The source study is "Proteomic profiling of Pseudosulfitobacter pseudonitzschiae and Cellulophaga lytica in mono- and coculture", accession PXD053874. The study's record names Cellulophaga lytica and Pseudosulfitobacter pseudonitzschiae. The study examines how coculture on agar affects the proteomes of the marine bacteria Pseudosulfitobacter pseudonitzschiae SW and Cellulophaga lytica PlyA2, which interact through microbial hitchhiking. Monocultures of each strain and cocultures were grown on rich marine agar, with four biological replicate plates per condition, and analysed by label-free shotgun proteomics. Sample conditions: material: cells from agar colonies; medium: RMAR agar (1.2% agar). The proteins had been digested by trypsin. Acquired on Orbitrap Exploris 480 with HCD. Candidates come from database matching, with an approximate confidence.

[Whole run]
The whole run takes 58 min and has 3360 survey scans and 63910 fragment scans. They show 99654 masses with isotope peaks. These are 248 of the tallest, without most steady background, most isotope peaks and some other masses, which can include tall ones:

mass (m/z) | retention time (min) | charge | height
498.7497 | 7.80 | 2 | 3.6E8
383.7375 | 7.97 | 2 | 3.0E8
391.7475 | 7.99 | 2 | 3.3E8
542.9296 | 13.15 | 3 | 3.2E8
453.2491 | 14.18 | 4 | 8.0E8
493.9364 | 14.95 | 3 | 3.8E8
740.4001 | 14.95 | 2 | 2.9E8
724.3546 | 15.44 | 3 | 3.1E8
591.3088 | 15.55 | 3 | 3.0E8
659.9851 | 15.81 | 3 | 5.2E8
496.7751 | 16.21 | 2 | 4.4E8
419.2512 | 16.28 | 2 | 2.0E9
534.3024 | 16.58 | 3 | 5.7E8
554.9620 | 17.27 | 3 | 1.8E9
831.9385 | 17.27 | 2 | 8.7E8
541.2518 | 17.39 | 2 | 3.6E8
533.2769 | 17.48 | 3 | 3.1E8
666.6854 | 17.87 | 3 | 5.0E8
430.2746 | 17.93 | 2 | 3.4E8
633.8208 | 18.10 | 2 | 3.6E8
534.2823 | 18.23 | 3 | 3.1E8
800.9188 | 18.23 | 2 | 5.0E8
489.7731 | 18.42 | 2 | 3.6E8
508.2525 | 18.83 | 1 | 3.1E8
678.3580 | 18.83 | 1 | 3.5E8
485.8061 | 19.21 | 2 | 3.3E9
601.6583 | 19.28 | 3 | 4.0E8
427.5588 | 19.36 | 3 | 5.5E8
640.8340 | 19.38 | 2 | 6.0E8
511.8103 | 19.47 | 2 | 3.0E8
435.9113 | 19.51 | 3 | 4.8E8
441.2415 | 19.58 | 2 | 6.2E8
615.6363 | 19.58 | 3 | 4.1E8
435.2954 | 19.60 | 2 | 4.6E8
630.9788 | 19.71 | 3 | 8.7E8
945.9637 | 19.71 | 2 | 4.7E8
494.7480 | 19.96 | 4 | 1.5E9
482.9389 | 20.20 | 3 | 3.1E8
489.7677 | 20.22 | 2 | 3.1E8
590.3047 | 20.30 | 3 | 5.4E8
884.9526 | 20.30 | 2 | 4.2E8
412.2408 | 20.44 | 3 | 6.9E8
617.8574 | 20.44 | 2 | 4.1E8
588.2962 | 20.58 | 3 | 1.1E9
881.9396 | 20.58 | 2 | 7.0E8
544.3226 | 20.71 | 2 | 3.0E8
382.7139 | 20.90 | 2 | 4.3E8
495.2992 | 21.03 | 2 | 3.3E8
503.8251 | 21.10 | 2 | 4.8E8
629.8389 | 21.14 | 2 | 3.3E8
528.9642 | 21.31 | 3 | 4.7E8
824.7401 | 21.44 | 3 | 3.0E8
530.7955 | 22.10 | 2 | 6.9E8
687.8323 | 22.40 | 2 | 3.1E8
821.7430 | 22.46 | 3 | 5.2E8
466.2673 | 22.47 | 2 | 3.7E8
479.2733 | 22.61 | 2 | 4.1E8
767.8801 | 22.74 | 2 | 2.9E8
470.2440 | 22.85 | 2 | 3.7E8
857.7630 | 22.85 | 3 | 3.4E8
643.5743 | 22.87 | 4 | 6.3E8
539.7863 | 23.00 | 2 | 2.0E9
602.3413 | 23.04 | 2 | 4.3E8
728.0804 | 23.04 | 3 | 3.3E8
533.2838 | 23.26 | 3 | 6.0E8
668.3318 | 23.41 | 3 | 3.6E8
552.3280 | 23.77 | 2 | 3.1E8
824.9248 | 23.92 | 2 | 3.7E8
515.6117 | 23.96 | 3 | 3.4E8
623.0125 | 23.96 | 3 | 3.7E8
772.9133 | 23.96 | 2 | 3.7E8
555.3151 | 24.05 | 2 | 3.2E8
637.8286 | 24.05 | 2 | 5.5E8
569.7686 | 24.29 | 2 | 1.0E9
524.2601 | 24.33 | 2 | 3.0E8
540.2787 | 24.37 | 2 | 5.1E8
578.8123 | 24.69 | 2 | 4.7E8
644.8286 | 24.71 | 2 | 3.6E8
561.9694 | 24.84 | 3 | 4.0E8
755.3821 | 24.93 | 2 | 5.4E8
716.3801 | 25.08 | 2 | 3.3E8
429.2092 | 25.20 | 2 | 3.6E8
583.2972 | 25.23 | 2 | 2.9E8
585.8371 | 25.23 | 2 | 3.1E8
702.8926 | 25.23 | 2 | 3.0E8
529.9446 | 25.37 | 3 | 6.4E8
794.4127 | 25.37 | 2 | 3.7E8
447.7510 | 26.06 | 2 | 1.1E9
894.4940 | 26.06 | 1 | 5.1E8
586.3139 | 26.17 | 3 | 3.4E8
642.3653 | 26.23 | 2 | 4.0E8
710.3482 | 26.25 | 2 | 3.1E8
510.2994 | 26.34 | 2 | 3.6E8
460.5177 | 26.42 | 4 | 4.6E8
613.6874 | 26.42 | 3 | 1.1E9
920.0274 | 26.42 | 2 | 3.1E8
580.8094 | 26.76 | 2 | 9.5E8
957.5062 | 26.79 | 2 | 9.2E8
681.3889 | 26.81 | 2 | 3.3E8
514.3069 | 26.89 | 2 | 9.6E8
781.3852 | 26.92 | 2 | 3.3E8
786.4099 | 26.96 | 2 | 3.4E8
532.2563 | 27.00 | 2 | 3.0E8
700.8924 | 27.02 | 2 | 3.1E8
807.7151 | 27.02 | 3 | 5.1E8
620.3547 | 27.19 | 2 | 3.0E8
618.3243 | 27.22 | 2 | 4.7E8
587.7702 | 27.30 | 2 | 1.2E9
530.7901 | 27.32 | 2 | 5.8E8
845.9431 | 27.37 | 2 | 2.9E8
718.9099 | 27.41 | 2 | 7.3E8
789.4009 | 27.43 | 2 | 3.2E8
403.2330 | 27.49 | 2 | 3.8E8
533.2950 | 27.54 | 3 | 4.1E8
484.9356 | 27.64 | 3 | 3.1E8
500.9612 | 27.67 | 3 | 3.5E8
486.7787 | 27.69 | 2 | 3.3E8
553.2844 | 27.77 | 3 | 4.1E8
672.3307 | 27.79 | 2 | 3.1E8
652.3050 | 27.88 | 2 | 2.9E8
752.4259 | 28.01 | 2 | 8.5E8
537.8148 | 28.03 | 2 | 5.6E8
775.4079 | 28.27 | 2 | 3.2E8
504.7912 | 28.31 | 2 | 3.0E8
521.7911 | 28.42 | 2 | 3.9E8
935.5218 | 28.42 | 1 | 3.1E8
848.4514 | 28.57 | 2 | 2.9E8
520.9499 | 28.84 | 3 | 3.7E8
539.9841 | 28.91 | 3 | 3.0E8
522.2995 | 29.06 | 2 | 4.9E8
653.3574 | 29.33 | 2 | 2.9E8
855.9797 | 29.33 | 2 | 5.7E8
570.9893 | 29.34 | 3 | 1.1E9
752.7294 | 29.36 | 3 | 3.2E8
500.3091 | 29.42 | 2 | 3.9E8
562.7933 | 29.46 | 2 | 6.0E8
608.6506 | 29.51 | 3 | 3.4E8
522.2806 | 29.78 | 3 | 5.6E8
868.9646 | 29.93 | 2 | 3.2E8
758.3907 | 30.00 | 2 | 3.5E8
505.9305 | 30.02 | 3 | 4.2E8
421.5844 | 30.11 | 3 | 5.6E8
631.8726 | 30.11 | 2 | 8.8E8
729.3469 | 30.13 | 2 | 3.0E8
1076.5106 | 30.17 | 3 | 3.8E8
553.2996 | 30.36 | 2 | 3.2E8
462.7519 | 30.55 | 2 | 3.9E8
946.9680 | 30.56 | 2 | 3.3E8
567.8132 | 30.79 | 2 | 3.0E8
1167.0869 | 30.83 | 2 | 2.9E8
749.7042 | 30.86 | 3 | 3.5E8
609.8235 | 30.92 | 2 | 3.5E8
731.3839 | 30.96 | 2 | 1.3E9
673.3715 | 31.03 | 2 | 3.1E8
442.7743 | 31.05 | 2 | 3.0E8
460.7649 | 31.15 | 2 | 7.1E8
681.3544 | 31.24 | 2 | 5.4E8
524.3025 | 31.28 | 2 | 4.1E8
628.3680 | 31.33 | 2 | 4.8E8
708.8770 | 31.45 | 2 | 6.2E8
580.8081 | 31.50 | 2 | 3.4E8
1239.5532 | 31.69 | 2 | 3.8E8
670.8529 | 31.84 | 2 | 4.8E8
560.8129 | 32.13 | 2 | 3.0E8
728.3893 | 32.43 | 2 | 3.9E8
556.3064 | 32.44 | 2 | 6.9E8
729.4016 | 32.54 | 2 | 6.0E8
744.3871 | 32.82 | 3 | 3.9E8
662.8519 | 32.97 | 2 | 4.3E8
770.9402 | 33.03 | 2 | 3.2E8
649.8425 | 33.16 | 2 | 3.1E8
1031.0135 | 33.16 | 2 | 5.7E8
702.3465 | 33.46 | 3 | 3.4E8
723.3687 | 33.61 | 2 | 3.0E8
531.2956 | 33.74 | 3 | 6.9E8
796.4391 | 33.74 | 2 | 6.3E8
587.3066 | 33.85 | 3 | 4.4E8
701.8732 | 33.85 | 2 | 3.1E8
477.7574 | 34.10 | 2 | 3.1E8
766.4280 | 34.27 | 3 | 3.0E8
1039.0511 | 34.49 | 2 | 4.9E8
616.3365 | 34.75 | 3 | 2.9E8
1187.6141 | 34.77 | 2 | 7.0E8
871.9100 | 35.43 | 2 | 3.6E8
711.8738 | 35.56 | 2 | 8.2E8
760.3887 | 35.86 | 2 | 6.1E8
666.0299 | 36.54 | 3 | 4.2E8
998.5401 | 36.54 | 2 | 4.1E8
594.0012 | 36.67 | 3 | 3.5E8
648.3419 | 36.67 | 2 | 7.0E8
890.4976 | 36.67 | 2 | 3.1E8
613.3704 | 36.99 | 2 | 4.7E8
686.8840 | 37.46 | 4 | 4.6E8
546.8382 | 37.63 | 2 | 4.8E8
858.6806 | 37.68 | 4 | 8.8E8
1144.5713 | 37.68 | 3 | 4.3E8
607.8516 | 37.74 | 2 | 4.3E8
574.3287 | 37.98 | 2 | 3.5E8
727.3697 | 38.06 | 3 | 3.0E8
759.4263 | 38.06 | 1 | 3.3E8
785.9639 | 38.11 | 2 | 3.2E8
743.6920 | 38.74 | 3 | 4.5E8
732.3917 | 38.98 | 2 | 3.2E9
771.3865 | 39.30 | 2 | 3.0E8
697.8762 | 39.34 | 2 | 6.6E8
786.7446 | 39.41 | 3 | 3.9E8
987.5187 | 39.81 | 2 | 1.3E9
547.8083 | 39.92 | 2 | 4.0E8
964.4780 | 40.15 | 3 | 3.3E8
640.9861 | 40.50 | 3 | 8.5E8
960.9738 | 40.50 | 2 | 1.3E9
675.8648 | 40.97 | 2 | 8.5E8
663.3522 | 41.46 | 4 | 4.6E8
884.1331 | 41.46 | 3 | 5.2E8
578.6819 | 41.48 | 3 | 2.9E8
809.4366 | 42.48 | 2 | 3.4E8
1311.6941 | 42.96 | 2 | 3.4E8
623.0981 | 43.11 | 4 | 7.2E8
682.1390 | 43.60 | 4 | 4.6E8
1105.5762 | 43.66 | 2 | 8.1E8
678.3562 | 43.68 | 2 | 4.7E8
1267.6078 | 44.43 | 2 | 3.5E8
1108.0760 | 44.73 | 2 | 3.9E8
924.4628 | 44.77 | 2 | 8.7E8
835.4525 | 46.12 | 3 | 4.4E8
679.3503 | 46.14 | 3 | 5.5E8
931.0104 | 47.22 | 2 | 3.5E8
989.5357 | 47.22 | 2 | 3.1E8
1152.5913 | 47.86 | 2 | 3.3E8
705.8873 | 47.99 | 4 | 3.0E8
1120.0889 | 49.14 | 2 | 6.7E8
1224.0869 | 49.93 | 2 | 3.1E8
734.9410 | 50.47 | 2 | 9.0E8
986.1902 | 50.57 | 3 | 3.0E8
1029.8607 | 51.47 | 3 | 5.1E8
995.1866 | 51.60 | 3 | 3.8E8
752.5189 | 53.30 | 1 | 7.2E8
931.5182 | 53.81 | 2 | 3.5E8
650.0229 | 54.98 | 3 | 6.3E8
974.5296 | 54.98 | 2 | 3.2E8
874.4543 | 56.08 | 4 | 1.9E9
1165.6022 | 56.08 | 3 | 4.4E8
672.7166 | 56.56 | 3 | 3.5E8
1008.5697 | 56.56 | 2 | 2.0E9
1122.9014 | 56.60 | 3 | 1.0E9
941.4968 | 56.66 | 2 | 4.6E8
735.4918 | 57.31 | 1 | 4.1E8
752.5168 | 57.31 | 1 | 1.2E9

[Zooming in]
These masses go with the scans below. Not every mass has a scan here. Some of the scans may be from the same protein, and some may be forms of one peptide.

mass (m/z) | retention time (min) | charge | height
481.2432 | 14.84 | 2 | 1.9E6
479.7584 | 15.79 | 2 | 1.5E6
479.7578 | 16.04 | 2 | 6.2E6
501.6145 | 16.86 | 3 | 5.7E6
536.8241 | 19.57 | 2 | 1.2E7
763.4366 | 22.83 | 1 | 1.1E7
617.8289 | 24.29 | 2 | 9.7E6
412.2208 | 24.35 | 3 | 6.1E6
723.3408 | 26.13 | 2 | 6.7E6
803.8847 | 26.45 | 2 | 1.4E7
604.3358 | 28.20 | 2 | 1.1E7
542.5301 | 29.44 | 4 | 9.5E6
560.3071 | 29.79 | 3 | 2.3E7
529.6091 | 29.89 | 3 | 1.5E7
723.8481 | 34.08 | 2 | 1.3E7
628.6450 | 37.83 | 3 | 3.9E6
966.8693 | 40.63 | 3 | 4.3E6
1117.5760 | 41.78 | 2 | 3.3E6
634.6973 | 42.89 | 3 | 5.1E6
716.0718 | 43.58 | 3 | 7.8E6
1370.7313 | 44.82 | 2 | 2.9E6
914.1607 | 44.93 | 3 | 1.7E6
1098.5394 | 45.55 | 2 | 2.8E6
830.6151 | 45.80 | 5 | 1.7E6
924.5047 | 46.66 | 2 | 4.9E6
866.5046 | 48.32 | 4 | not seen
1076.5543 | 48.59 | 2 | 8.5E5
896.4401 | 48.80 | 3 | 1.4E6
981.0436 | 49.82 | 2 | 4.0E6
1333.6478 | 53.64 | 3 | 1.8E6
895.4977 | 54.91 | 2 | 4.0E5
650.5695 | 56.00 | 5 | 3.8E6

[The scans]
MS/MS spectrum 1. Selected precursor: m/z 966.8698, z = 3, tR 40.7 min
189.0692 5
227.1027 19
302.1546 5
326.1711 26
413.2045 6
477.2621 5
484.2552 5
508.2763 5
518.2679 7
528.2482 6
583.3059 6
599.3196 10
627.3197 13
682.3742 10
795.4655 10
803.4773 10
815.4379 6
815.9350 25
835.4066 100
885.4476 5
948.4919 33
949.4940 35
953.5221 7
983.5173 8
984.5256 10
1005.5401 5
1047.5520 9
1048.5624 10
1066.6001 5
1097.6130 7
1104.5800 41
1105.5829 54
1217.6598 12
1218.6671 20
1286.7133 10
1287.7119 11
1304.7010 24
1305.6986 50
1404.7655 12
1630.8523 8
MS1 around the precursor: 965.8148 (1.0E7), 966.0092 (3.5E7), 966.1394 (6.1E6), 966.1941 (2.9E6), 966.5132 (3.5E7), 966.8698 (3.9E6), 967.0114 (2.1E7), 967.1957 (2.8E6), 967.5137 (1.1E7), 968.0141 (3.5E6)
Assigned peaks:
- 803.4773: y7
- 1005.5401: y9
- 1286.7133: y12
- 1630.8523: y16
- 815.9350: y16^2
- 953.5221: b9
- 477.2621: b9^2
- 1066.6001: b10
- 1047.5520: b21^2
- 1305.6986: y26-NH3^2
- 682.3742: b13-H2O^2
- 413.2045: internal ISDP
- 1287.7119: y12+i
Rank 1: RIQAGENIALISDAGTPAISDPGFLLTR isolated at M+2
Estimated confidence: 60%

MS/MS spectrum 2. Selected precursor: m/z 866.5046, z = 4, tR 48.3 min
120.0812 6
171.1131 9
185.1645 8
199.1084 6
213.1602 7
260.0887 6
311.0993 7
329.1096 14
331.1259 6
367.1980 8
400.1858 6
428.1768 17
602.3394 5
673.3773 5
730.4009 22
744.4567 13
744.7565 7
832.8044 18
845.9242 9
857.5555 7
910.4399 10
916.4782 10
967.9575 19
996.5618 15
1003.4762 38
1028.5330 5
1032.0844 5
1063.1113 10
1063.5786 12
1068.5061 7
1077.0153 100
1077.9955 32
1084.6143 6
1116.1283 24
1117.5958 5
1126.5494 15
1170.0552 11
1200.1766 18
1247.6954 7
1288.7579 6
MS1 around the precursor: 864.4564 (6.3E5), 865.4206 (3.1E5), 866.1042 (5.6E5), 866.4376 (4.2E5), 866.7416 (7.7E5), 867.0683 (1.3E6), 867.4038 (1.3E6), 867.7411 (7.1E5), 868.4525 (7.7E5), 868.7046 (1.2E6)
Assigned peaks:
- 744.4567: y7
- 857.5555: y8
- 213.1602: b2
- 1063.1113: b19^2
- 1063.5786: b30^3
- 1084.6143: y21-NH3^2
- 185.1645: a2
- 120.0812: imm(F)
Rank 1: IVLFDLVHVNQALINHNALPVDGIIGADILKK
Estimated confidence: 60%
Probable second peptide in the scan: DGSSVFADENRWGNFWGAGLAWR, charge 3, m/z 866.74; its peaks: b3 260.0887, y5 602.3394, y6 673.3773, y7 730.4009, y8 916.4782

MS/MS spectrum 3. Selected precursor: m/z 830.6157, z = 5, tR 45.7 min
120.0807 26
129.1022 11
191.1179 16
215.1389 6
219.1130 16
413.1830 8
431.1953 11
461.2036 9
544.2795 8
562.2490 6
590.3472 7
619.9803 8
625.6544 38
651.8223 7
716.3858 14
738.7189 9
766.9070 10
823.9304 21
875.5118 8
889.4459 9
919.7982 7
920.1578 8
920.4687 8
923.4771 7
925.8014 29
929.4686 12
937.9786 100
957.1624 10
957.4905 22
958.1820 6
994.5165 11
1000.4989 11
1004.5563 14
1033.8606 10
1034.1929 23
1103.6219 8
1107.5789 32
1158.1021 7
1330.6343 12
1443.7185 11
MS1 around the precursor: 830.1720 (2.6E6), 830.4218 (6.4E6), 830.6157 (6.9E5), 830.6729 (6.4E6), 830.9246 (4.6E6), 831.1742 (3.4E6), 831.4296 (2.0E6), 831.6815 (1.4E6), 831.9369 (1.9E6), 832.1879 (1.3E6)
Assigned peaks: -
Rank 1: no reliable match

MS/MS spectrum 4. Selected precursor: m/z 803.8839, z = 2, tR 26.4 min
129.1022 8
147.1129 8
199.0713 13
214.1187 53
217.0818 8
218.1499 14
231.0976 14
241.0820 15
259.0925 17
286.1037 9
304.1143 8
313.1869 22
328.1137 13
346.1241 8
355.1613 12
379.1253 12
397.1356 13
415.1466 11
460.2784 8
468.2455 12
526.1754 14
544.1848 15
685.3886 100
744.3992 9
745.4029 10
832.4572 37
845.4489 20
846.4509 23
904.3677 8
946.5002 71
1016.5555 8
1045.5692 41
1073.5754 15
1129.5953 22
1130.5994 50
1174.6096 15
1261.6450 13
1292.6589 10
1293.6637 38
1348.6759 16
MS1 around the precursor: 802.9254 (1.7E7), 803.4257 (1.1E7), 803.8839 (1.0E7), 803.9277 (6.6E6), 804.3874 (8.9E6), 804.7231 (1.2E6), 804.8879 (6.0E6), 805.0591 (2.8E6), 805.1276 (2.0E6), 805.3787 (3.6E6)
Assigned peaks:
- 147.1129: y1
- 218.1499: y2
- 460.2784: y4
- 685.3886: y6
- 832.4572: y7
- 946.5002: y8
- 1045.5692: y9
- 1174.6096: y10
- 1261.6450: y11
- 1348.6759: y12
- 259.0925: b2
- 346.1241: b3
- 129.1022: y1-H2O
- 241.0820: b2-H2O
- 328.1137: b3-H2O
- 415.1466: b4-H2O
- 544.1848: b5-H2O
- 904.3677: b8-H2O
- 231.0976: a2
- 199.0713: internal ES-H2O
- 217.0818: internal ES
- 286.1037: internal ESS-H2O
- 304.1143: internal ESS
- 355.1613: internal PQE
- 468.2455: internal PQEI
Rank 1: EESSEVNFPQEIAK
Estimated confidence: 99%
Probable second peptide in the scan: VNVYGGGITGQAEAIR, charge 2, m/z 802.92; its peaks: b2 214.1187, b3 313.1869, y7 744.3992, y8 845.4489, y12 1129.5953, y13 1292.6589

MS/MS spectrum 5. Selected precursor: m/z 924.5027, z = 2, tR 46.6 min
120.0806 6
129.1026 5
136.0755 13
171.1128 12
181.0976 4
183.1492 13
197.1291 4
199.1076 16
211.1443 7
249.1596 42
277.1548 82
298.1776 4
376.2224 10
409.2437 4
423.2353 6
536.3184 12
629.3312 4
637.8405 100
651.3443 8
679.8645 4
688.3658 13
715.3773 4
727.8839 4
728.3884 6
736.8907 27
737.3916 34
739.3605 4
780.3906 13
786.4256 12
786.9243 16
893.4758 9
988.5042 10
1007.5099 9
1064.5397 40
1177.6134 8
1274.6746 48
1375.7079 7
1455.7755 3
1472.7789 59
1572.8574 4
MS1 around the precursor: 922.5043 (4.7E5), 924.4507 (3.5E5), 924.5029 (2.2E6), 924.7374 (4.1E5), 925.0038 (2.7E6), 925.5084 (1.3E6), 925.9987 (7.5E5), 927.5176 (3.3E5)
Assigned peaks:
- 423.2353: y3
- 536.3184: y4
- 651.3443: y5
- 780.3906: y6
- 893.4758: y7
- 1007.5099: y8
- 1064.5397: y9
- 1177.6134: y10
- 1274.6746: y11
- 637.8405: y11^2
- 1375.7079: y12
- 688.3658: y12^2
- 1472.7789: y13
- 736.8907: y13^2
- 786.4256: y14^2
- 277.1548: b2
- 376.2224: b3
- 629.3312: y11-NH3^2
- 727.8839: y13-H2O^2
- 249.1596: a2
- 171.1128: internal IG
- 181.0976: internal PT-H2O
- 183.1492: internal PI-CO
- 197.1291: internal VP
- 199.1076: internal PT
- 211.1443: internal PI
- 298.1776: internal VPT
- 409.2437: internal PTPI
- 120.0806: imm(F)
- 136.0755: imm(Y)
- 728.3884: y13-H2O^2+i
- 737.3916: y13^2+i
- 786.9243: y14^2+i
Rank 1: YLVPTPIGNLEDITFR
Estimated confidence: 99%

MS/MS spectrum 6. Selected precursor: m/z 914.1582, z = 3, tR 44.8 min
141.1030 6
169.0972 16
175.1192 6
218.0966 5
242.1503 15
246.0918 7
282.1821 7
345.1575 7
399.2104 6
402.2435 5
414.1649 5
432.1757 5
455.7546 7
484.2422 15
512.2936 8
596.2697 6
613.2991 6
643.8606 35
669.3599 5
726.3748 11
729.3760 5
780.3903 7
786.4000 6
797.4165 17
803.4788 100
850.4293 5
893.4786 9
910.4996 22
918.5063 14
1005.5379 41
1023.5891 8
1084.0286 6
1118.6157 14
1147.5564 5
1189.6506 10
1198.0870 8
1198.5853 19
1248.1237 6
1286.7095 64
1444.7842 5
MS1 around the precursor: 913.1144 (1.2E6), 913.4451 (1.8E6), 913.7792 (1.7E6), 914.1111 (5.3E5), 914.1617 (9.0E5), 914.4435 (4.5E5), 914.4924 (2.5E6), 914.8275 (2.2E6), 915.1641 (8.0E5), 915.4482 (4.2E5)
Assigned peaks:
- 175.1192: y1
- 803.4788: y7
- 402.2435: y7^2
- 918.5063: y8
- 1005.5379: y9
- 1118.6157: y10
- 1189.6506: y11
- 1286.7095: y12
- 643.8606: y12^2
- 1444.7842: y14
- 242.1503: b2
- 613.2991: b6
- 726.3748: b7
- 797.4165: b8
- 910.4996: b9
- 1023.5891: b10
- 850.4293: y17-H2O^2
- 596.2697: b6-NH3
- 780.3903: b8-NH3
- 893.4786: b9-NH3
- 141.1030: internal PA-CO
- 169.0972: internal PA
- 282.1821: internal PAI
- 484.2422: internal PAISD
Rank 1: IQAGENIALISDAGTPAISDPGFLLTR
Estimated confidence: 99%

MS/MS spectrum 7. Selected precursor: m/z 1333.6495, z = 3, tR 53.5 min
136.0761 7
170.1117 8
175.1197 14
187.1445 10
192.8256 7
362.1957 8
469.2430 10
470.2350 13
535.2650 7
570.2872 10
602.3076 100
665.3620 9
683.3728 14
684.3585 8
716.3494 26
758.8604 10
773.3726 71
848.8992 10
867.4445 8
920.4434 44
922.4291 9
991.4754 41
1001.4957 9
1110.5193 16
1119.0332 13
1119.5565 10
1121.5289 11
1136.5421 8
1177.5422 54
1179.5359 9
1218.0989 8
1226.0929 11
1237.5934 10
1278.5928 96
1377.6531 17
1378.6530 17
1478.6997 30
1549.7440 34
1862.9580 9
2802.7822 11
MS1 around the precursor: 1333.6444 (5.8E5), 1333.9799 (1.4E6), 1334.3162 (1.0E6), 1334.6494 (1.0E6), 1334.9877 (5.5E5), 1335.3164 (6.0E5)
Assigned peaks: -
Rank 1: unassigned

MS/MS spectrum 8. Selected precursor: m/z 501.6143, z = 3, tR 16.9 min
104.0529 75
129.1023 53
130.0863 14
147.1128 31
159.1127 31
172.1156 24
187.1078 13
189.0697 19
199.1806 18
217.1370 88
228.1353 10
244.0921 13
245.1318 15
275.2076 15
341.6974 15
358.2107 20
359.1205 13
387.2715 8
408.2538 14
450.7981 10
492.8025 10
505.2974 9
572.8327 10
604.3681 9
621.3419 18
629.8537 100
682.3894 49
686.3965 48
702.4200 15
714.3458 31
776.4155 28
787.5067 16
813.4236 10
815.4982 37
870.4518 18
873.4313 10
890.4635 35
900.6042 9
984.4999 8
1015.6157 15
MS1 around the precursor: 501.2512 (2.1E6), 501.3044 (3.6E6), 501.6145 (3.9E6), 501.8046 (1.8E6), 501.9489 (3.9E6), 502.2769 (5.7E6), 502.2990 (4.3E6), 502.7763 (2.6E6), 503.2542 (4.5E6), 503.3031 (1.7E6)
Assigned peaks:
- 147.1128: y1
- 275.2076: y2
- 787.5067: y7
- 450.7981: y8^2
- 1015.6157: y9
- 572.8327: y10^2
- 629.8537: y11^2
- 686.3965: y12^2
- 245.1318: b2
- 129.1023: y1-H2O
- 130.0863: y1-NH3
- 621.3419: y11-NH3^2
- 217.1370: a2
- 228.1353: internal IN
- 244.0921: internal NE
- 359.1205: internal NED
- 104.0529: imm(M)
Rank 1: MINEDLGKEVVKK
Estimated confidence: 99%

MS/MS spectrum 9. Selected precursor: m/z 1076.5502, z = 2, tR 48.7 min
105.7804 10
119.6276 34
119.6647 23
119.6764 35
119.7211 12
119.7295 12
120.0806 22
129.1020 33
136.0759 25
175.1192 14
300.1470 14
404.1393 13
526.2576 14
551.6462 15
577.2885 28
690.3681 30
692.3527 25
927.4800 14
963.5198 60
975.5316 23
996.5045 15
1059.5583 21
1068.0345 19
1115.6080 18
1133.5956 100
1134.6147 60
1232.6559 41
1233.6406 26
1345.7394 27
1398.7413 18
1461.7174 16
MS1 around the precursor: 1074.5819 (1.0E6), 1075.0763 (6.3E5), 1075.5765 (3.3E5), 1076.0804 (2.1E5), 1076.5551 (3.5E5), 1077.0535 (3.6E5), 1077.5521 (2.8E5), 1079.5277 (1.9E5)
Assigned peaks:
- 175.1192: y1
- 577.2885: y5
- 690.3681: y6
- 975.5316: y8
- 1133.5956: y10
- 1232.6559: y11
- 1345.7394: y12
- 1059.5583: y9-NH3
- 1068.0345: precursor-NH3^2
- 120.0806: imm(F)
Rank 1: ELFSENSLVGTWVISDVTR
Estimated confidence: 90%

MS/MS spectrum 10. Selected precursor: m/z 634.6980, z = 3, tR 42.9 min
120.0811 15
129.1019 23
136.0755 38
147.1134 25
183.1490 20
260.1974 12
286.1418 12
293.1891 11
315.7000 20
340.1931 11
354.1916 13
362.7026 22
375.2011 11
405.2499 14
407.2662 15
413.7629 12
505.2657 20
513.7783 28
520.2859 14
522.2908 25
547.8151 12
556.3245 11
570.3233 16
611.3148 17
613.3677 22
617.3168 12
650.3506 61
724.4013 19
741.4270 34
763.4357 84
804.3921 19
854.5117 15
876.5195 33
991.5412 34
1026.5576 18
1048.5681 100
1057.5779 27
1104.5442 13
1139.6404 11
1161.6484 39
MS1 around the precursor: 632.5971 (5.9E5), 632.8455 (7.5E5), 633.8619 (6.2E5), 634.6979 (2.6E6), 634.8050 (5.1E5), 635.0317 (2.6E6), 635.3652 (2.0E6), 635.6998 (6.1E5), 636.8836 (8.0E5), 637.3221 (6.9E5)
Assigned peaks:
- 147.1134: y1
- 260.1974: y2
- 407.2662: y3
- 522.2908: y4
- 650.3506: y5
- 763.4357: y6
- 876.5195: y7
- 991.5412: y8
- 1048.5681: y9
- 1161.6484: y10
- 129.1019: b2^2
- 613.3677: b5
- 741.4270: b6
- 854.5117: b7
- 1026.5576: b9
- 513.7783: b9^2
- 1139.6404: b10
- 570.3233: b10^2
- 505.2657: y4-NH3
- 724.4013: b6-NH3
- 362.7026: b6-NH3^2
- 286.1418: internal LGD
- 120.0811: imm(F)
Rank 1: KKENLQLGDLLQDFIK
Estimated confidence: 99%

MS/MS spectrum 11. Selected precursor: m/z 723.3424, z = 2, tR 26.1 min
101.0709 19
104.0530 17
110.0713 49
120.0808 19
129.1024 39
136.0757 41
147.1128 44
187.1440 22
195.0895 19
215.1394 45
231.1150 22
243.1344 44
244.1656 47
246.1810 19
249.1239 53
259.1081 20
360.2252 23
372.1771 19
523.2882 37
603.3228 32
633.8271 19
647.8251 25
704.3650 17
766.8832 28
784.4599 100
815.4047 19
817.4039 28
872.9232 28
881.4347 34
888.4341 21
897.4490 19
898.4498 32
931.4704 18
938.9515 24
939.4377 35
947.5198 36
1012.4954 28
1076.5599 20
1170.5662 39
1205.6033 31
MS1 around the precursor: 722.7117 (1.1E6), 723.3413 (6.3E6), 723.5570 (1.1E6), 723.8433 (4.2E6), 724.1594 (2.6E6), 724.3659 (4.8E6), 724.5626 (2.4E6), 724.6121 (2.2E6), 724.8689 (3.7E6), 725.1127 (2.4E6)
Assigned peaks:
- 147.1128: y1
- 246.1810: y2
- 360.2252: y3
- 523.2882: y4
- 897.4490: y7
- 129.1024: y1-H2O
- 259.1081: b2-H2O
- 249.1239: a2
- 120.0808: imm(F)
- 136.0757: imm(Y)
Rank 1: EFGTNC[+71.0371]SIYNVK
Estimated confidence: 90%

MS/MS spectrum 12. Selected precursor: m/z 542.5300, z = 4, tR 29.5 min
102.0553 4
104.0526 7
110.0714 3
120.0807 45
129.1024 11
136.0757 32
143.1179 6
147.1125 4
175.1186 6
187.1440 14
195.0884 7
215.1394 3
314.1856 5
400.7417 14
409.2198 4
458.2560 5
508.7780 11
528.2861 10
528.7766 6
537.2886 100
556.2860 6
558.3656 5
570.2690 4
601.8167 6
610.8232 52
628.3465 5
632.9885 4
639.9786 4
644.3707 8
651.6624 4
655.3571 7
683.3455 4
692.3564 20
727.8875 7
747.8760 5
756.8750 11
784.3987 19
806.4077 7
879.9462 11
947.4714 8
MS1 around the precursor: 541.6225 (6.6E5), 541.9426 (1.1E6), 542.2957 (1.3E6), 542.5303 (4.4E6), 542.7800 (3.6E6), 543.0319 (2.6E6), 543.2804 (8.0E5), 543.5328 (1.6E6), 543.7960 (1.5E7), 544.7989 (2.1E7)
Assigned peaks:
- 175.1186: y1
- 644.3707: y6
- 400.7417: y7^2
- 458.2560: y8^2
- 508.7780: y9^2
- 537.2886: y10^2
- 610.8232: y11^2
- 692.3564: y12^2
- 756.8750: y13^2
- 806.4077: y14^2
- 879.9462: y15^2
- 651.6624: y17^3
- 215.1394: b2
- 409.2198: b4
- 556.2860: b5
- 655.3571: b6
- 784.3987: b7
- 947.4714: b8
- 528.2861: y10-H2O^2
- 528.7766: y10-NH3^2
- 601.8167: y11-H2O^2
- 683.3455: y12-H2O^2
- 747.8760: y13-H2O^2
- 187.1440: a2
- 195.0884: internal GH
- 102.0553: imm(E)
- 110.0714: imm(H)
- 120.0807: imm(F)
- 136.0757: imm(Y)
Rank 1: TLGHFVEYFGTDRPVSVSR
Estimated confidence: 99%

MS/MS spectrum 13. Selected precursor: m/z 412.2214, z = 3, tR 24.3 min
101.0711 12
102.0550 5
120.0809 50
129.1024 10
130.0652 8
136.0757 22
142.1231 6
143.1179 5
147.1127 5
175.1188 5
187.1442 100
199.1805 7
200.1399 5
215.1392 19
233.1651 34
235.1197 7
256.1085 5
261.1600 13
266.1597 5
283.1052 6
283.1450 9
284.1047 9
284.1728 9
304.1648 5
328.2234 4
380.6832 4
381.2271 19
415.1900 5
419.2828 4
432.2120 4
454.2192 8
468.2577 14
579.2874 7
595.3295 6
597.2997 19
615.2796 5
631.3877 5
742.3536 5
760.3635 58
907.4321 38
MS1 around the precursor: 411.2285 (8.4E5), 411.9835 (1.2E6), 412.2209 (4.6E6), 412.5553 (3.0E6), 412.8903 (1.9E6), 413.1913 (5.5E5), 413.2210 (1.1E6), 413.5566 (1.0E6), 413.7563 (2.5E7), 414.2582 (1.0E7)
Assigned peaks:
- 147.1127: y1
- 284.1728: y2
- 381.2271: y3
- 468.2577: y4
- 597.2997: y5
- 760.3635: y6
- 380.6832: y6^2
- 907.4321: y7
- 454.2192: y7^2
- 215.1392: b2
- 328.2234: b3
- 129.1024: y1-H2O
- 266.1597: y2-H2O
- 579.2874: y5-H2O
- 742.3536: y6-H2O
- 187.1442: a2
- 233.1651: internal IF-CO
- 235.1197: internal PH
- 261.1600: internal IF
- 102.0550: imm(E)
- 120.0809: imm(F)
- 136.0757: imm(Y)
Rank 1: TIIFYESPHK
Estimated confidence: 99%

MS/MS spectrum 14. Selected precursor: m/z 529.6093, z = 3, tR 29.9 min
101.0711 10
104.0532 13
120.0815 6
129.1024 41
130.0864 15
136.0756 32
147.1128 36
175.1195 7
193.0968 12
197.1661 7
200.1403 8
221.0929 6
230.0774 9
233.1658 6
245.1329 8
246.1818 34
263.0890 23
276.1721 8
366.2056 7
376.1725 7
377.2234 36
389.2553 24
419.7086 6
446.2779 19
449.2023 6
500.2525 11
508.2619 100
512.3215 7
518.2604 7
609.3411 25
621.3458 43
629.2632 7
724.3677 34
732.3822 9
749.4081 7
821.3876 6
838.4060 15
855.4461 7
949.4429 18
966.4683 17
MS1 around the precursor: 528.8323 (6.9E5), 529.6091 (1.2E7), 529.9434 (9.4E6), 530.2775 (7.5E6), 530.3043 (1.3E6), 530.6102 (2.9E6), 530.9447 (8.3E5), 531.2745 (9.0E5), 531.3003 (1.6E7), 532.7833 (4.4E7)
Assigned peaks:
- 147.1128: y1
- 246.1818: y2
- 377.2234: y3
- 508.2619: y4
- 621.3458: y5
- 749.4081: y6
- 276.1721: b2
- 389.2553: b3
- 446.2779: b4
- 609.3411: b5
- 724.3677: b6
- 838.4060: b7
- 419.7086: b7^2
- 966.4683: b8
- 129.1024: y1-H2O
- 130.0864: y1-NH3
- 732.3822: y6-NH3
- 821.3876: b7-NH3
- 949.4429: b8-NH3
- 193.0968: internal GY-CO
- 221.0929: internal GY
- 230.0774: internal DN
- 245.1329: internal IM
- 263.0890: internal MM
- 376.1725: internal IMM
- 449.2023: internal LGYD
- 101.0711: imm(Q)
- 104.0532: imm(M)
- 120.0815: imm(F)
- 136.0756: imm(Y)
Rank 1: KFLGYDNQIMMVK
Estimated confidence: 99%

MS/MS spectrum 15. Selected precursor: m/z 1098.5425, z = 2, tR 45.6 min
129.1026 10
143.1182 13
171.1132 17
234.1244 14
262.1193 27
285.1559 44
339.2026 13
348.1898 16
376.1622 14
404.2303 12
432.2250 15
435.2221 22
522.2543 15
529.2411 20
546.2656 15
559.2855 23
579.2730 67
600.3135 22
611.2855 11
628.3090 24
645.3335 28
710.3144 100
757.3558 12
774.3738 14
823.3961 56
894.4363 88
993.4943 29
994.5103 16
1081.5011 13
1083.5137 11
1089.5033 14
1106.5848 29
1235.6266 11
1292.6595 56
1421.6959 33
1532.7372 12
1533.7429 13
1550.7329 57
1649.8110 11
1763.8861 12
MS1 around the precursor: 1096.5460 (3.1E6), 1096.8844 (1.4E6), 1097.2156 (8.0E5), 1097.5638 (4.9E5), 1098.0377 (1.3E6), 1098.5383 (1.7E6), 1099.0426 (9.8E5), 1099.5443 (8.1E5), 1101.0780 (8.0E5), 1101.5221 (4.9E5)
Assigned peaks: -
Rank 1: no peptide assigned

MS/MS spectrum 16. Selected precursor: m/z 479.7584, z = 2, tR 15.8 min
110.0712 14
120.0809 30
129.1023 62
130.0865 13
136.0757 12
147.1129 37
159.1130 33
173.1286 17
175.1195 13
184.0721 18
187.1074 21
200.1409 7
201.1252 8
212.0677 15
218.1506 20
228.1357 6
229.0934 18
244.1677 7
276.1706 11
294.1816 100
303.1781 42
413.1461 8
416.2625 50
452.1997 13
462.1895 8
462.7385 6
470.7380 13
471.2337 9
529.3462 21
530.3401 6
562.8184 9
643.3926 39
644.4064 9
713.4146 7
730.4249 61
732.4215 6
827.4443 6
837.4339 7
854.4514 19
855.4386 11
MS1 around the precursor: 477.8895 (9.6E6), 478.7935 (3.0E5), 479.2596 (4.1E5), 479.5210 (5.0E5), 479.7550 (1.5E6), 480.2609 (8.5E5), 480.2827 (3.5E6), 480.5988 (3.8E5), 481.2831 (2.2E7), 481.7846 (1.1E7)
Assigned peaks:
- 175.1195: y1
- 303.1781: y3
- 416.2625: y4
- 529.3462: y5
- 643.3926: y6
- 730.4249: y7
- 229.0934: b2
- 827.4443: y8-NH3
- 212.0677: b2-NH3
- 413.1461: b4-NH3
Rank 1: NNSNILGAR
Estimated confidence: 99%

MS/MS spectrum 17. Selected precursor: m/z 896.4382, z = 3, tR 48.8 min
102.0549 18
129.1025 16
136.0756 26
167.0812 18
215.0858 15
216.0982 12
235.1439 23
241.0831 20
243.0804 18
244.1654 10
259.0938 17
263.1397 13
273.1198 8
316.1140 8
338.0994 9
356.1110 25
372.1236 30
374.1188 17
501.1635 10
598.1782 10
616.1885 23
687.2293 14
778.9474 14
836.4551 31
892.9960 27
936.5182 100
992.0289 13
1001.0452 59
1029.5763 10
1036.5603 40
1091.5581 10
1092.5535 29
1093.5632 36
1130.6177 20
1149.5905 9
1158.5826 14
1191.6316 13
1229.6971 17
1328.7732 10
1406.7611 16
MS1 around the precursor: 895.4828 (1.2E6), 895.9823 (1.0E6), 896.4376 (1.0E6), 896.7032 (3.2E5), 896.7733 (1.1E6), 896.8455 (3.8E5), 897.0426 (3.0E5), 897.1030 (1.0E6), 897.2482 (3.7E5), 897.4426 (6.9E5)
Assigned peaks: -
Rank 1: unidentified

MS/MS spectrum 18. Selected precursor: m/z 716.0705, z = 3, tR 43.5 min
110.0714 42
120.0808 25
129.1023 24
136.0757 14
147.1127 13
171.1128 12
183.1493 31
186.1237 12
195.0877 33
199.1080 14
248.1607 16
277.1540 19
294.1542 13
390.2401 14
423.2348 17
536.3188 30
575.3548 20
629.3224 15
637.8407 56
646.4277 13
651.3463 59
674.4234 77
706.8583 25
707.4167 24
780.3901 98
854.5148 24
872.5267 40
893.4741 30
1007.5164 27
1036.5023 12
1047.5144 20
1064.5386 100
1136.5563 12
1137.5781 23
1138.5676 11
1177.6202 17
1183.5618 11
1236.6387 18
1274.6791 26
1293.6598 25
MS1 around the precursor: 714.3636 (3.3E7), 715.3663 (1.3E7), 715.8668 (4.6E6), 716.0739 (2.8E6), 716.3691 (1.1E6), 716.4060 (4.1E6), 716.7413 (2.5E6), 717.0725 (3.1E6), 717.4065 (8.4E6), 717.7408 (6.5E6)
Against scan 5, this peptide measures about 298.20 Da heavier. Shared peaks include scan 5's y5, y6, y7, y8, y9, y10, y11 and y11^2. Shifted by that mass: scan 5's b2 to 575.3548 (b5 here), b3 to 674.4234 (b6 here).
Assigned peaks:
- 423.2348: y3
- 536.3188: y4
- 651.3463: y5
- 780.3901: y6
- 893.4741: y7
- 1007.5164: y8
- 1064.5386: y9
- 1177.6202: y10
- 1274.6791: y11
- 637.8407: y11^2
- 186.1237: b2
- 575.3548: b5
- 674.4234: b6
- 872.5267: b8
- 1047.5144: y9-NH3
- 629.3224: y11-NH3^2
- 854.5148: b8-H2O
- 646.4277: a6
- 171.1128: internal IG
- 199.1080: internal PT
- 277.1540: internal LY
- 390.2401: internal LYL
- 120.0808: imm(F)
- 136.0757: imm(Y)
Rank 1: GKLYLVPTPIGNLEDITFR
Estimated confidence: 99%

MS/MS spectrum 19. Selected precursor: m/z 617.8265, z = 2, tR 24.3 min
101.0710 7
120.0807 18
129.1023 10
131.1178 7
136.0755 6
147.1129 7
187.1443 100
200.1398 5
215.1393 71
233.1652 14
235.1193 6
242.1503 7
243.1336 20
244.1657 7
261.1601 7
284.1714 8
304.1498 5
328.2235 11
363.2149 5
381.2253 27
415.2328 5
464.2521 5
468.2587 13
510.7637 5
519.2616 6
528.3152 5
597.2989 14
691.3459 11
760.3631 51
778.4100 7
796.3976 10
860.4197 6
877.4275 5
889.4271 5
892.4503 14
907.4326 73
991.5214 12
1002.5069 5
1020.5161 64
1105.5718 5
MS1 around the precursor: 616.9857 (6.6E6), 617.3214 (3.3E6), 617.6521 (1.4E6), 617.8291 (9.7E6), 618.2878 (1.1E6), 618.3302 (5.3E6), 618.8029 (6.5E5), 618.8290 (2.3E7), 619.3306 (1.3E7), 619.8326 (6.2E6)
Same neutral mass as scan 13, at another charge and at about the same time. Shared peaks include that scan's b3, y1, y2, y3, y4, y5, y6 and y7.
Assigned peaks:
- 147.1129: y1
- 284.1714: y2
- 381.2253: y3
- 468.2587: y4
- 597.2989: y5
- 760.3631: y6
- 907.4326: y7
- 1020.5161: y8
- 510.7637: y8^2
- 215.1393: b2
- 328.2235: b3
- 129.1023: y1-H2O
- 363.2149: y3-H2O
- 889.4271: y7-H2O
- 1002.5069: y8-H2O
- 187.1443: a2
- 233.1652: internal IF-CO
- 235.1193: internal PH
- 261.1601: internal IF
- 120.0807: imm(F)
- 136.0755: imm(Y)
Rank 1: TIIFYESPHK
Estimated confidence: 99%

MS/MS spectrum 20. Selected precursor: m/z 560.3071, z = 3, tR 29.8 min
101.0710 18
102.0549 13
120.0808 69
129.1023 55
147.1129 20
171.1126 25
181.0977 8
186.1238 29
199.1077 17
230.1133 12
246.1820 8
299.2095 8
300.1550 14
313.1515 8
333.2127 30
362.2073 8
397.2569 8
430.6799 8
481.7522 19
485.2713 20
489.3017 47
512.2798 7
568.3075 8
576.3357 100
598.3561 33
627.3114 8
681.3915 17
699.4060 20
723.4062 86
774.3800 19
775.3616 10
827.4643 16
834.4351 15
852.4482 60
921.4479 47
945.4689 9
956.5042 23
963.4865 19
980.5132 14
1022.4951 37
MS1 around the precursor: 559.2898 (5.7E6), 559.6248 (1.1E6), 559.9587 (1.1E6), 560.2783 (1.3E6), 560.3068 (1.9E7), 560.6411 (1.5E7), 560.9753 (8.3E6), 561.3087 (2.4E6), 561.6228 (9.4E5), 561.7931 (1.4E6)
Assigned peaks: -
Rank 1: no confident match

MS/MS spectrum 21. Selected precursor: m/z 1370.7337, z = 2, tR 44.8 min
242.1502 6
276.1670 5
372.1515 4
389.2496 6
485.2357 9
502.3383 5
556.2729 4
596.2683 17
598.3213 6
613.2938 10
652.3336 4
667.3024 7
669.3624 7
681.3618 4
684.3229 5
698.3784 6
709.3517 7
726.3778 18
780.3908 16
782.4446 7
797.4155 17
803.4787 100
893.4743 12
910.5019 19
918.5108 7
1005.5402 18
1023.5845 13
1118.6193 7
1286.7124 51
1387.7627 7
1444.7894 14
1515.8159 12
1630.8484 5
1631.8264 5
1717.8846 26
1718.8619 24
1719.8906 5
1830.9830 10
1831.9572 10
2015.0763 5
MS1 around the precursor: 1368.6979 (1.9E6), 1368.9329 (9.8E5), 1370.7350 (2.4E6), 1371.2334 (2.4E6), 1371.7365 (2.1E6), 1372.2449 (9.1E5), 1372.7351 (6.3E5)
Same neutral mass as scan 6, in a different charge state and at about the same time. The peaks in common include that scan's b9, b10, y7, y8, y9, y10, y12 and y14.
Assigned peaks:
- 276.1670: y2
- 389.2496: y3
- 502.3383: y4
- 803.4787: y7
- 918.5108: y8
- 1005.5402: y9
- 1118.6193: y10
- 1286.7124: y12
- 1387.7627: y13
- 1444.7894: y14
- 1515.8159: y15
- 1630.8484: y16
- 1717.8846: y17
- 1830.9830: y18
- 2015.0763: y20
- 242.1502: b2
- 613.2938: b6
- 726.3778: b7
- 797.4155: b8
- 910.5019: b9
- 1023.5845: b10
- 596.2683: b6-NH3
- 709.3517: b7-NH3
- 780.3908: b8-NH3
- 893.4743: b9-NH3
- 372.1515: internal AGEN
Rank 1: IQAGENIALISDAGTPAISDPGFLLTR
Estimated confidence: 99%

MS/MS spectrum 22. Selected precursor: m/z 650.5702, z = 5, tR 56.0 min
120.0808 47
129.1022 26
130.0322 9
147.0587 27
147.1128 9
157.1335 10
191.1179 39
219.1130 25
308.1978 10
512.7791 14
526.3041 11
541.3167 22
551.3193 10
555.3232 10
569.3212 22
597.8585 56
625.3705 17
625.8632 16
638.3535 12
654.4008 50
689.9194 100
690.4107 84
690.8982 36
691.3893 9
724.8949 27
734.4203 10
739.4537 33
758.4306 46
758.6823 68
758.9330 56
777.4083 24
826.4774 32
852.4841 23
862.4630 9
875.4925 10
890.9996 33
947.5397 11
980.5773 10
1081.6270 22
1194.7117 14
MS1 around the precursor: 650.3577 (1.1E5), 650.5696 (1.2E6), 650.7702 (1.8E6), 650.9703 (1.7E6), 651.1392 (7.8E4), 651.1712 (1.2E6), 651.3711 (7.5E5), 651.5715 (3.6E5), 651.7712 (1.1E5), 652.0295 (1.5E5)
Assigned peaks: -
Rank 1: not identified

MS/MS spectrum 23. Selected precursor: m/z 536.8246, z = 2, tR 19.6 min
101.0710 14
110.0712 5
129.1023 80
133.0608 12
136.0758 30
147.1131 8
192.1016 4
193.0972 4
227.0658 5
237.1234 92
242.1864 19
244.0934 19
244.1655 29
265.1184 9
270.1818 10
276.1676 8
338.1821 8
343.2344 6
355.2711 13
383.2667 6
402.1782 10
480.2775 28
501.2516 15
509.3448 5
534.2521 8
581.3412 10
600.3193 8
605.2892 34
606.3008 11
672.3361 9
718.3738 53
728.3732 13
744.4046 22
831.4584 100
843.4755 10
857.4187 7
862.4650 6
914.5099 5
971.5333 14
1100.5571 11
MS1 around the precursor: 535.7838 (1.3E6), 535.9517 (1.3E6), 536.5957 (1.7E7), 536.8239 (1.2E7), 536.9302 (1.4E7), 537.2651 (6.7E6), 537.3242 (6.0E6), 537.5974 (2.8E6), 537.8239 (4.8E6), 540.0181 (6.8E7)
Assigned peaks:
- 276.1676: y2
- 534.2521: y4
- 605.2892: y5
- 718.3738: y6
- 831.4584: y7
- 480.2775: y8^2
- 242.1864: b2
- 355.2711: b3
Rank 1: LKLLAEETR
Estimated confidence: 99%
Probable second peptide in the scan: TYDQEGAVYTHVPK, charge 3, m/z 536.60; its peaks: y1 147.1131, y2 244.1655, b2 265.1184, y3 343.2344, y5 581.3412, y6 744.4046, y7 843.4755, y8 914.5099, y9 971.5333

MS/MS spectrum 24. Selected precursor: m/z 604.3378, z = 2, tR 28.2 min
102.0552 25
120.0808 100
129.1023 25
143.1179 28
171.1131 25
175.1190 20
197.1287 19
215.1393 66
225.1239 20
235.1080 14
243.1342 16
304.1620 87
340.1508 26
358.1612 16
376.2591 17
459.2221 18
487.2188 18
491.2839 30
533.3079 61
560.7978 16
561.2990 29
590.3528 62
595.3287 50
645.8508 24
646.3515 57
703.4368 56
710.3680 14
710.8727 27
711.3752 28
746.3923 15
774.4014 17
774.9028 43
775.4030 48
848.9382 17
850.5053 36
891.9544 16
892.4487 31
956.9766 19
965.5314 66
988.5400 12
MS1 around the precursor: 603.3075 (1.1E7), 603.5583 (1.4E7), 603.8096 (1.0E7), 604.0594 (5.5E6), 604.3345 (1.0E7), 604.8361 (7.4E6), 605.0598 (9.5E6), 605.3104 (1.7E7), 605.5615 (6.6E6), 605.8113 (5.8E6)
Assigned peaks:
- 376.2591: y3
- 491.2839: y4
- 590.3528: y5
- 703.4368: y6
- 850.5053: y7
- 965.5314: y8
- 243.1342: b2
- 358.1612: b3
- 129.1023: y1-H2O
- 225.1239: b2-H2O
- 340.1508: b3-H2O
- 487.2188: b4-H2O
- 102.0552: a1
- 215.1393: a2
- 595.3287: precursor-H2O^2
- 120.0808: imm(F)
Rank 1: ELDFLVDKTK
Estimated confidence: 90%

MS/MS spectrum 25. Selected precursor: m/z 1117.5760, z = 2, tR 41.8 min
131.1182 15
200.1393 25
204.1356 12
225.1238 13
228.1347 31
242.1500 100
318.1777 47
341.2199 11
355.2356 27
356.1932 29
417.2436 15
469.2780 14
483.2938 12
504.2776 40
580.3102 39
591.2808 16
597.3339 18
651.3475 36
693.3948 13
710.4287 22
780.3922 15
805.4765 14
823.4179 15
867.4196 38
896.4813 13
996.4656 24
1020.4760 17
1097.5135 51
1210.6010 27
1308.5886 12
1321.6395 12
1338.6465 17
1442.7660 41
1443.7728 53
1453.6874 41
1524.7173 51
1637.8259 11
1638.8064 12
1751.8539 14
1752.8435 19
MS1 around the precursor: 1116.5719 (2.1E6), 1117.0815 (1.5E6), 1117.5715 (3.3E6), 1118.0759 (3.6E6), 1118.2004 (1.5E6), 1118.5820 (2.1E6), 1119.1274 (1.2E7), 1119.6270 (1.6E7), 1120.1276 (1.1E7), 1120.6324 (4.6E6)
Assigned peaks:
- 204.1356: y2
- 318.1777: y3
- 417.2436: y4
- 504.2776: y5
- 651.3475: y6
- 780.3922: y7
- 867.4196: y8
- 996.4656: y9
- 1097.5135: y10
- 1210.6010: y11
- 1338.6465: y12
- 1453.6874: y13
- 1524.7173: y14
- 1637.8259: y15
- 1751.8539: y16
- 242.1500: b2
- 355.2356: b3
- 483.2938: b4
- 597.3339: b5
- 710.4287: b6
- 896.4813: b8
- 1321.6395: y12-NH3
- 225.1238: b2-NH3
- 580.3102: b5-NH3
- 693.3948: b6-NH3
- 200.1393: internal NL-CO
- 228.1347: internal NL
- 356.1932: internal LQN
- 469.2780: internal LQNL
- 1752.8435: y16+i
Rank 1: IQLQNLADQLTESEFSVNGK
Estimated confidence: 99%

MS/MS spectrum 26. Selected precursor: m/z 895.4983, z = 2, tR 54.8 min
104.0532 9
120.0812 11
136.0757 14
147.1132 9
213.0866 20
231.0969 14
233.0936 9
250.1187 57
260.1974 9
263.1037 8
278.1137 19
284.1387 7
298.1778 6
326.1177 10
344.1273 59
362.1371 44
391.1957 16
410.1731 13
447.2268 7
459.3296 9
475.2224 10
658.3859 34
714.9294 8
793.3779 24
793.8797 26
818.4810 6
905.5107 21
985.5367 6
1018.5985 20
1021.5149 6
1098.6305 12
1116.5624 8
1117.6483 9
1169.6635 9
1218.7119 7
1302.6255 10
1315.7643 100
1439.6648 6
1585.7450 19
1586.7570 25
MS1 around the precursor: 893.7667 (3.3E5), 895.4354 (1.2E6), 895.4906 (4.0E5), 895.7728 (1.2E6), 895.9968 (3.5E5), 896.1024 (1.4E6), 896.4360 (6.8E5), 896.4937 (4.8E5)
Assigned peaks: -
Rank 1: not identified

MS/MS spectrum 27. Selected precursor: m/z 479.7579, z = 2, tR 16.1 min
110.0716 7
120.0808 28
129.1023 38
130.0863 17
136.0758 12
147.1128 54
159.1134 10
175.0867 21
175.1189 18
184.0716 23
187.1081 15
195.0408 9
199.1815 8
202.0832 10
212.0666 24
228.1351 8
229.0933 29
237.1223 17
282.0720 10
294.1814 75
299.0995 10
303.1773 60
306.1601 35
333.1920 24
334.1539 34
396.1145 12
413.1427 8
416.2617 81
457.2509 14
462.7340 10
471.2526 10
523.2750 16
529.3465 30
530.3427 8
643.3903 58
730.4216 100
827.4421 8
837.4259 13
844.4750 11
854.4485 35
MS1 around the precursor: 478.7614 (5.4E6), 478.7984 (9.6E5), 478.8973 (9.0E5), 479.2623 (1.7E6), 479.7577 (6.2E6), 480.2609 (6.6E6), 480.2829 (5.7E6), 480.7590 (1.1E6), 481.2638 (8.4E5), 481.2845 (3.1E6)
Same precursor as scan 16 and at about the same time. The peaks in common include scan 16's b2, y1, y3, y4, y5, y6 and y7.
Assigned peaks:
- 175.1189: y1
- 303.1773: y3
- 416.2617: y4
- 529.3465: y5
- 643.3903: y6
- 730.4216: y7
- 229.0933: b2
- 827.4421: y8-NH3
- 212.0666: b2-NH3
- 299.0995: b3-NH3
- 413.1427: b4-NH3
- 184.0716: internal NS-H2O
- 202.0832: internal NS
- 228.1351: internal NI
Rank 1: NNSNILGAR
Estimated confidence: 99%

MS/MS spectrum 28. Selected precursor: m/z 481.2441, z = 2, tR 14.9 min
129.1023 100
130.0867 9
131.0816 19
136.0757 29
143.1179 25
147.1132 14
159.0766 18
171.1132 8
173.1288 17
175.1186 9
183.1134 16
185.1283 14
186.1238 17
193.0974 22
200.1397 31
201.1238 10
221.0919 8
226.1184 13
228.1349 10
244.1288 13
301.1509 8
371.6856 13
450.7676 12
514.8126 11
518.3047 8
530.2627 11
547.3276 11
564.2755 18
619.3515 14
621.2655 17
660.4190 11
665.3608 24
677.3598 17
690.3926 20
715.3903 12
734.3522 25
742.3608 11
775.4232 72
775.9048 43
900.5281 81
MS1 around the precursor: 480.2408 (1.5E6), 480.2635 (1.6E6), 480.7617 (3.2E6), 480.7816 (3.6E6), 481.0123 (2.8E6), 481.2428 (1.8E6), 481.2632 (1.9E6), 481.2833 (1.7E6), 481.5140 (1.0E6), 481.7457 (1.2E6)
Assigned peaks:
- 147.1132: y1
- 621.2655: y5
- 734.3522: y6
- 228.1349: b2
- 129.1023: y1-H2O
- 130.0867: y1-NH3
- 200.1397: a2
Rank 1: NLIDQGC[+71.0371]K
Estimated confidence: 70%
Probable second peptide in the scan: LSAVGYGEDKPIATNKTR, charge 4, m/z 480.76; its peaks: y1 175.1186, b2 201.1238, y4 518.3047, y5 619.3515, y6 690.3926, y8 900.5281

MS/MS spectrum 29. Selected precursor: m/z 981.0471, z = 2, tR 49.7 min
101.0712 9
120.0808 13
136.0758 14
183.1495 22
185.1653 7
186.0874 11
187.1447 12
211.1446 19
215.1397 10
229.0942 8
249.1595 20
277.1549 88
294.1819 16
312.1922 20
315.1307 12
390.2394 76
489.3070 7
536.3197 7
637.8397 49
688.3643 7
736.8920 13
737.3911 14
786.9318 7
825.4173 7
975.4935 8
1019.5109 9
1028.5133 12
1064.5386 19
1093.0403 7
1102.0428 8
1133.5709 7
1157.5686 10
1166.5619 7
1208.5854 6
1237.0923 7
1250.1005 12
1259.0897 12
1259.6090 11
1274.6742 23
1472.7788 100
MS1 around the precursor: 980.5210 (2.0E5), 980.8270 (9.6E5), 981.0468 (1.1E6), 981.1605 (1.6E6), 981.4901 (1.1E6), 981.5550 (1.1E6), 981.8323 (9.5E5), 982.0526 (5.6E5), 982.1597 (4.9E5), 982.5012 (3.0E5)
Relative to scan 5, the neutral mass is about 113.09 Da heavier. Shared peaks include that scan's y4, y9, y11, y11^2, y12^2, y13 and y13^2. Shifted by that mass: scan 5's b2 to 390.2394 (b3 here), b3 to 489.3070 (b4 here).
Assigned peaks:
- 536.3197: y4
- 1064.5386: y9
- 1274.6742: y11
- 637.8397: y11^2
- 688.3643: y12^2
- 1472.7788: y13
- 736.8920: y13^2
- 277.1549: b2
- 390.2394: b3
- 489.3070: b4
- 249.1595: a2
- 183.1495: internal PI-CO
- 187.1447: internal IT-CO
- 211.1446: internal PI
- 215.1397: internal IT
- 294.1819: internal TPI-H2O
- 312.1922: internal TPI
- 120.0808: imm(F)
- 136.0758: imm(Y)
- 737.3911: y13^2+i
Rank 1: LYLVPTPIGNLEDITFR
Estimated confidence: 90%

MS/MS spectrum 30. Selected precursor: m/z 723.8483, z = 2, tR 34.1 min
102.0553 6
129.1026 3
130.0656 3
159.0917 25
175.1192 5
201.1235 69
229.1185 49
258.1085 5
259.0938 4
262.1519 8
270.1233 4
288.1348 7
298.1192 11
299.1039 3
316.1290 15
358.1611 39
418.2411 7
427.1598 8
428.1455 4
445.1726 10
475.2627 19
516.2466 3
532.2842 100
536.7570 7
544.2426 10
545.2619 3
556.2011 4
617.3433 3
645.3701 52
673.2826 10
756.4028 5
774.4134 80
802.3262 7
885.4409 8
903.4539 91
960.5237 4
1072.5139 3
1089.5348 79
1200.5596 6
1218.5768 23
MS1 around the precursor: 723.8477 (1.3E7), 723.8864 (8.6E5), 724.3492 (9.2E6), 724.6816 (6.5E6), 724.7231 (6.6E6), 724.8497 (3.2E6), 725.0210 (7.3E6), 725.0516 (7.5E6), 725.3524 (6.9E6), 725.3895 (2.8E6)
Assigned peaks:
- 175.1192: y1
- 262.1519: y2
- 418.2411: y4
- 475.2627: y5
- 532.2842: y6
- 645.3701: y7
- 774.4134: y8
- 903.4539: y9
- 1089.5348: y10
- 1218.5768: y11
- 229.1185: b2
- 358.1611: b3
- 544.2426: b4
- 673.2826: b5
- 802.3262: b6
- 756.4028: y8-H2O
- 885.4409: y9-H2O
- 1072.5139: y10-NH3
- 536.7570: y10-NH3^2
- 1200.5596: y11-H2O
- 201.1235: a2
- 516.2466: a4
- 259.0938: internal EE
- 288.1348: internal EW-CO
- 298.1192: internal EW-H2O
- 316.1290: internal EW
- 427.1598: internal EWE-H2O
- 445.1726: internal EWE
- 102.0553: imm(E)
- 159.0917: imm(W)
Rank 1: DLEWEELGGGVSR
Estimated confidence: 99%

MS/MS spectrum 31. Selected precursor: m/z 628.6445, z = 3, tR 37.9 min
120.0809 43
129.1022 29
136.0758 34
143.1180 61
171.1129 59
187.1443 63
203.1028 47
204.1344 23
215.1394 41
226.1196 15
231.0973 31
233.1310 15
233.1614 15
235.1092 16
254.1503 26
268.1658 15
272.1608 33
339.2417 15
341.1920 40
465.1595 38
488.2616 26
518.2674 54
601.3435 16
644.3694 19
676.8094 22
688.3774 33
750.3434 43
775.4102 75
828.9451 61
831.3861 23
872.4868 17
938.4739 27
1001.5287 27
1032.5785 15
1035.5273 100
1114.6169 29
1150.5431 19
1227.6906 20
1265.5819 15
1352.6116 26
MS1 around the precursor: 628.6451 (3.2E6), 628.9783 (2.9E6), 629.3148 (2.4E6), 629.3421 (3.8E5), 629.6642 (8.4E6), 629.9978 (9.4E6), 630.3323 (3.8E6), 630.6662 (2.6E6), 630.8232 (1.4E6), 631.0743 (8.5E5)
Assigned peaks:
- 204.1344: y2
- 341.1920: y3
- 488.2616: y4
- 601.3435: y5
- 688.3774: y6
- 775.4102: y7
- 938.4739: y8
- 1035.5273: y9
- 518.2674: y9^2
- 1150.5431: y10
- 1265.5819: y11
- 1352.6116: y12
- 676.8094: y12^2
- 750.3434: y13^2
- 171.1129: b2
- 272.1608: b3
- 129.1022: y1-H2O
- 254.1503: b3-H2O
- 831.3861: b8-H2O
- 143.1180: a2
- 187.1443: internal TL-CO
- 215.1394: internal TL
- 235.1092: internal FS
- 465.1595: internal FSDD
- 120.0809: imm(F)
- 136.0758: imm(Y)
Rank 1: VATLFSDDPYSSLFHGK
Estimated confidence: 99%

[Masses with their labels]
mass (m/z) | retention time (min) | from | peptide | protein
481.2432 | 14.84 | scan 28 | NLIDQGC[+71.0371]K (uncertain) | Lipocalin-like domain-containing protein (F0RC32), if the peptide is right
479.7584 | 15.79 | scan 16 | NNSNILGAR | Galactokinase (F0RGX3)
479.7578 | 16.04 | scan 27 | NNSNILGAR | Galactokinase (F0RGX3)
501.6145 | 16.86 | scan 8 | MINEDLGKEVVKK | RNA-binding protein (F0RH60)
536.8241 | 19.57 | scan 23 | LKLLAEETR | rsmI
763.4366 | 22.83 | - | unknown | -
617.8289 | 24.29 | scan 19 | TIIFYESPHK | rsmI
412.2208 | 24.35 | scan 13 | TIIFYESPHK | rsmI
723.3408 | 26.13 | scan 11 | EFGTNC[+71.0371]SIYNVK | Galactokinase (F0RGX3)
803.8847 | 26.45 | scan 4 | EESSEVNFPQEIAK | Lipocalin-like domain-containing protein (F0RC32)
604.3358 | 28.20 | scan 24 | ELDFLVDKTK | Galactokinase (F0RGX3)
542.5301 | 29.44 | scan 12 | TLGHFVEYFGTDRPVSVSR | rsmI
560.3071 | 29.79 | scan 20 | unknown | -
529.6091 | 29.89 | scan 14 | KFLGYDNQIMMVK | Cupin 2 conserved barrel domain protein (F0RBH8)
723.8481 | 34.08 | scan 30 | DLEWEELGGGVSR | Cupin 2 conserved barrel domain protein (F0RBH8)
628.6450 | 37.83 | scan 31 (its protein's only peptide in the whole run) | VATLFSDDPYSSLFHGK | lspA (rests on one peptide)
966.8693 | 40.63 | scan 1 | RIQAGENIALISDAGTPAISDPGFLLTR isolated at M+2 (uncertain) | rsmI, if the peptide is right
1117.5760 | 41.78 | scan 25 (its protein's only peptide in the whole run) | IQLQNLADQLTESEFSVNGK | HI0933 family protein (F0RCY6) (rests on one peptide)
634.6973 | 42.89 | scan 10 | KKENLQLGDLLQDFIK | RNA-binding protein (F0RH60)
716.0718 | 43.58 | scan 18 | GKLYLVPTPIGNLEDITFR | rsmI
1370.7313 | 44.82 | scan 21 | IQAGENIALISDAGTPAISDPGFLLTR | rsmI
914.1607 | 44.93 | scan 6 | IQAGENIALISDAGTPAISDPGFLLTR | rsmI
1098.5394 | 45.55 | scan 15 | unknown | -
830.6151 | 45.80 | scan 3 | unknown | -
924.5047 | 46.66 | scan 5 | YLVPTPIGNLEDITFR | rsmI
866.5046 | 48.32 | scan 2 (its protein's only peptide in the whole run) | IVLFDLVHVNQALINHNALPVDGIIGADILKK (uncertain) | Acid protease (F0RC12), if the peptide is right (rests on one peptide)
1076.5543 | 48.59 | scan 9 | ELFSENSLVGTWVISDVTR | Lipocalin-like domain-containing protein (F0RC32)
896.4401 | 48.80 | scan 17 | unknown | -
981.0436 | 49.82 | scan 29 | LYLVPTPIGNLEDITFR | rsmI
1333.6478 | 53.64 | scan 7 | unknown | -
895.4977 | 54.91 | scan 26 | unknown | -
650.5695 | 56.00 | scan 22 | unknown | -

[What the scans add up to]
- Scans 4 and 9: 2 peptides of Lipocalin-like domain-containing protein (Celly_1843, F0RC32). These scans cover residues 26-58 of its 161 residues. Scan 28 may belong here too.
- Scans 5, 6, 12, 13, 18, 19, 21, 23 and 29: 7 peptides of Ribosomal RNA small subunit methyltransferase I (rsmI, F0RG49). These scans cover residues 2-20, 71-97, 145-163 and 167-185 of its 223 residues. Scan 1 may belong here too.
- Scans 8 and 10: 2 peptides of RNA-binding protein (Celly_0263, F0RH60). These scans cover residues 5-20 and 82-94 of its 98 residues.
- Scans 11, 16, 24 and 27: 3 peptides of Galactokinase (Celly_2359, F0RGX3). These scans cover residues 311-329 and 362-373 of its 382 residues.
- Scans 14 and 30: 2 peptides of Cupin 2 conserved barrel domain protein (Celly_1777, F0RBH8). These scans cover residues 13-38 of its 124 residues.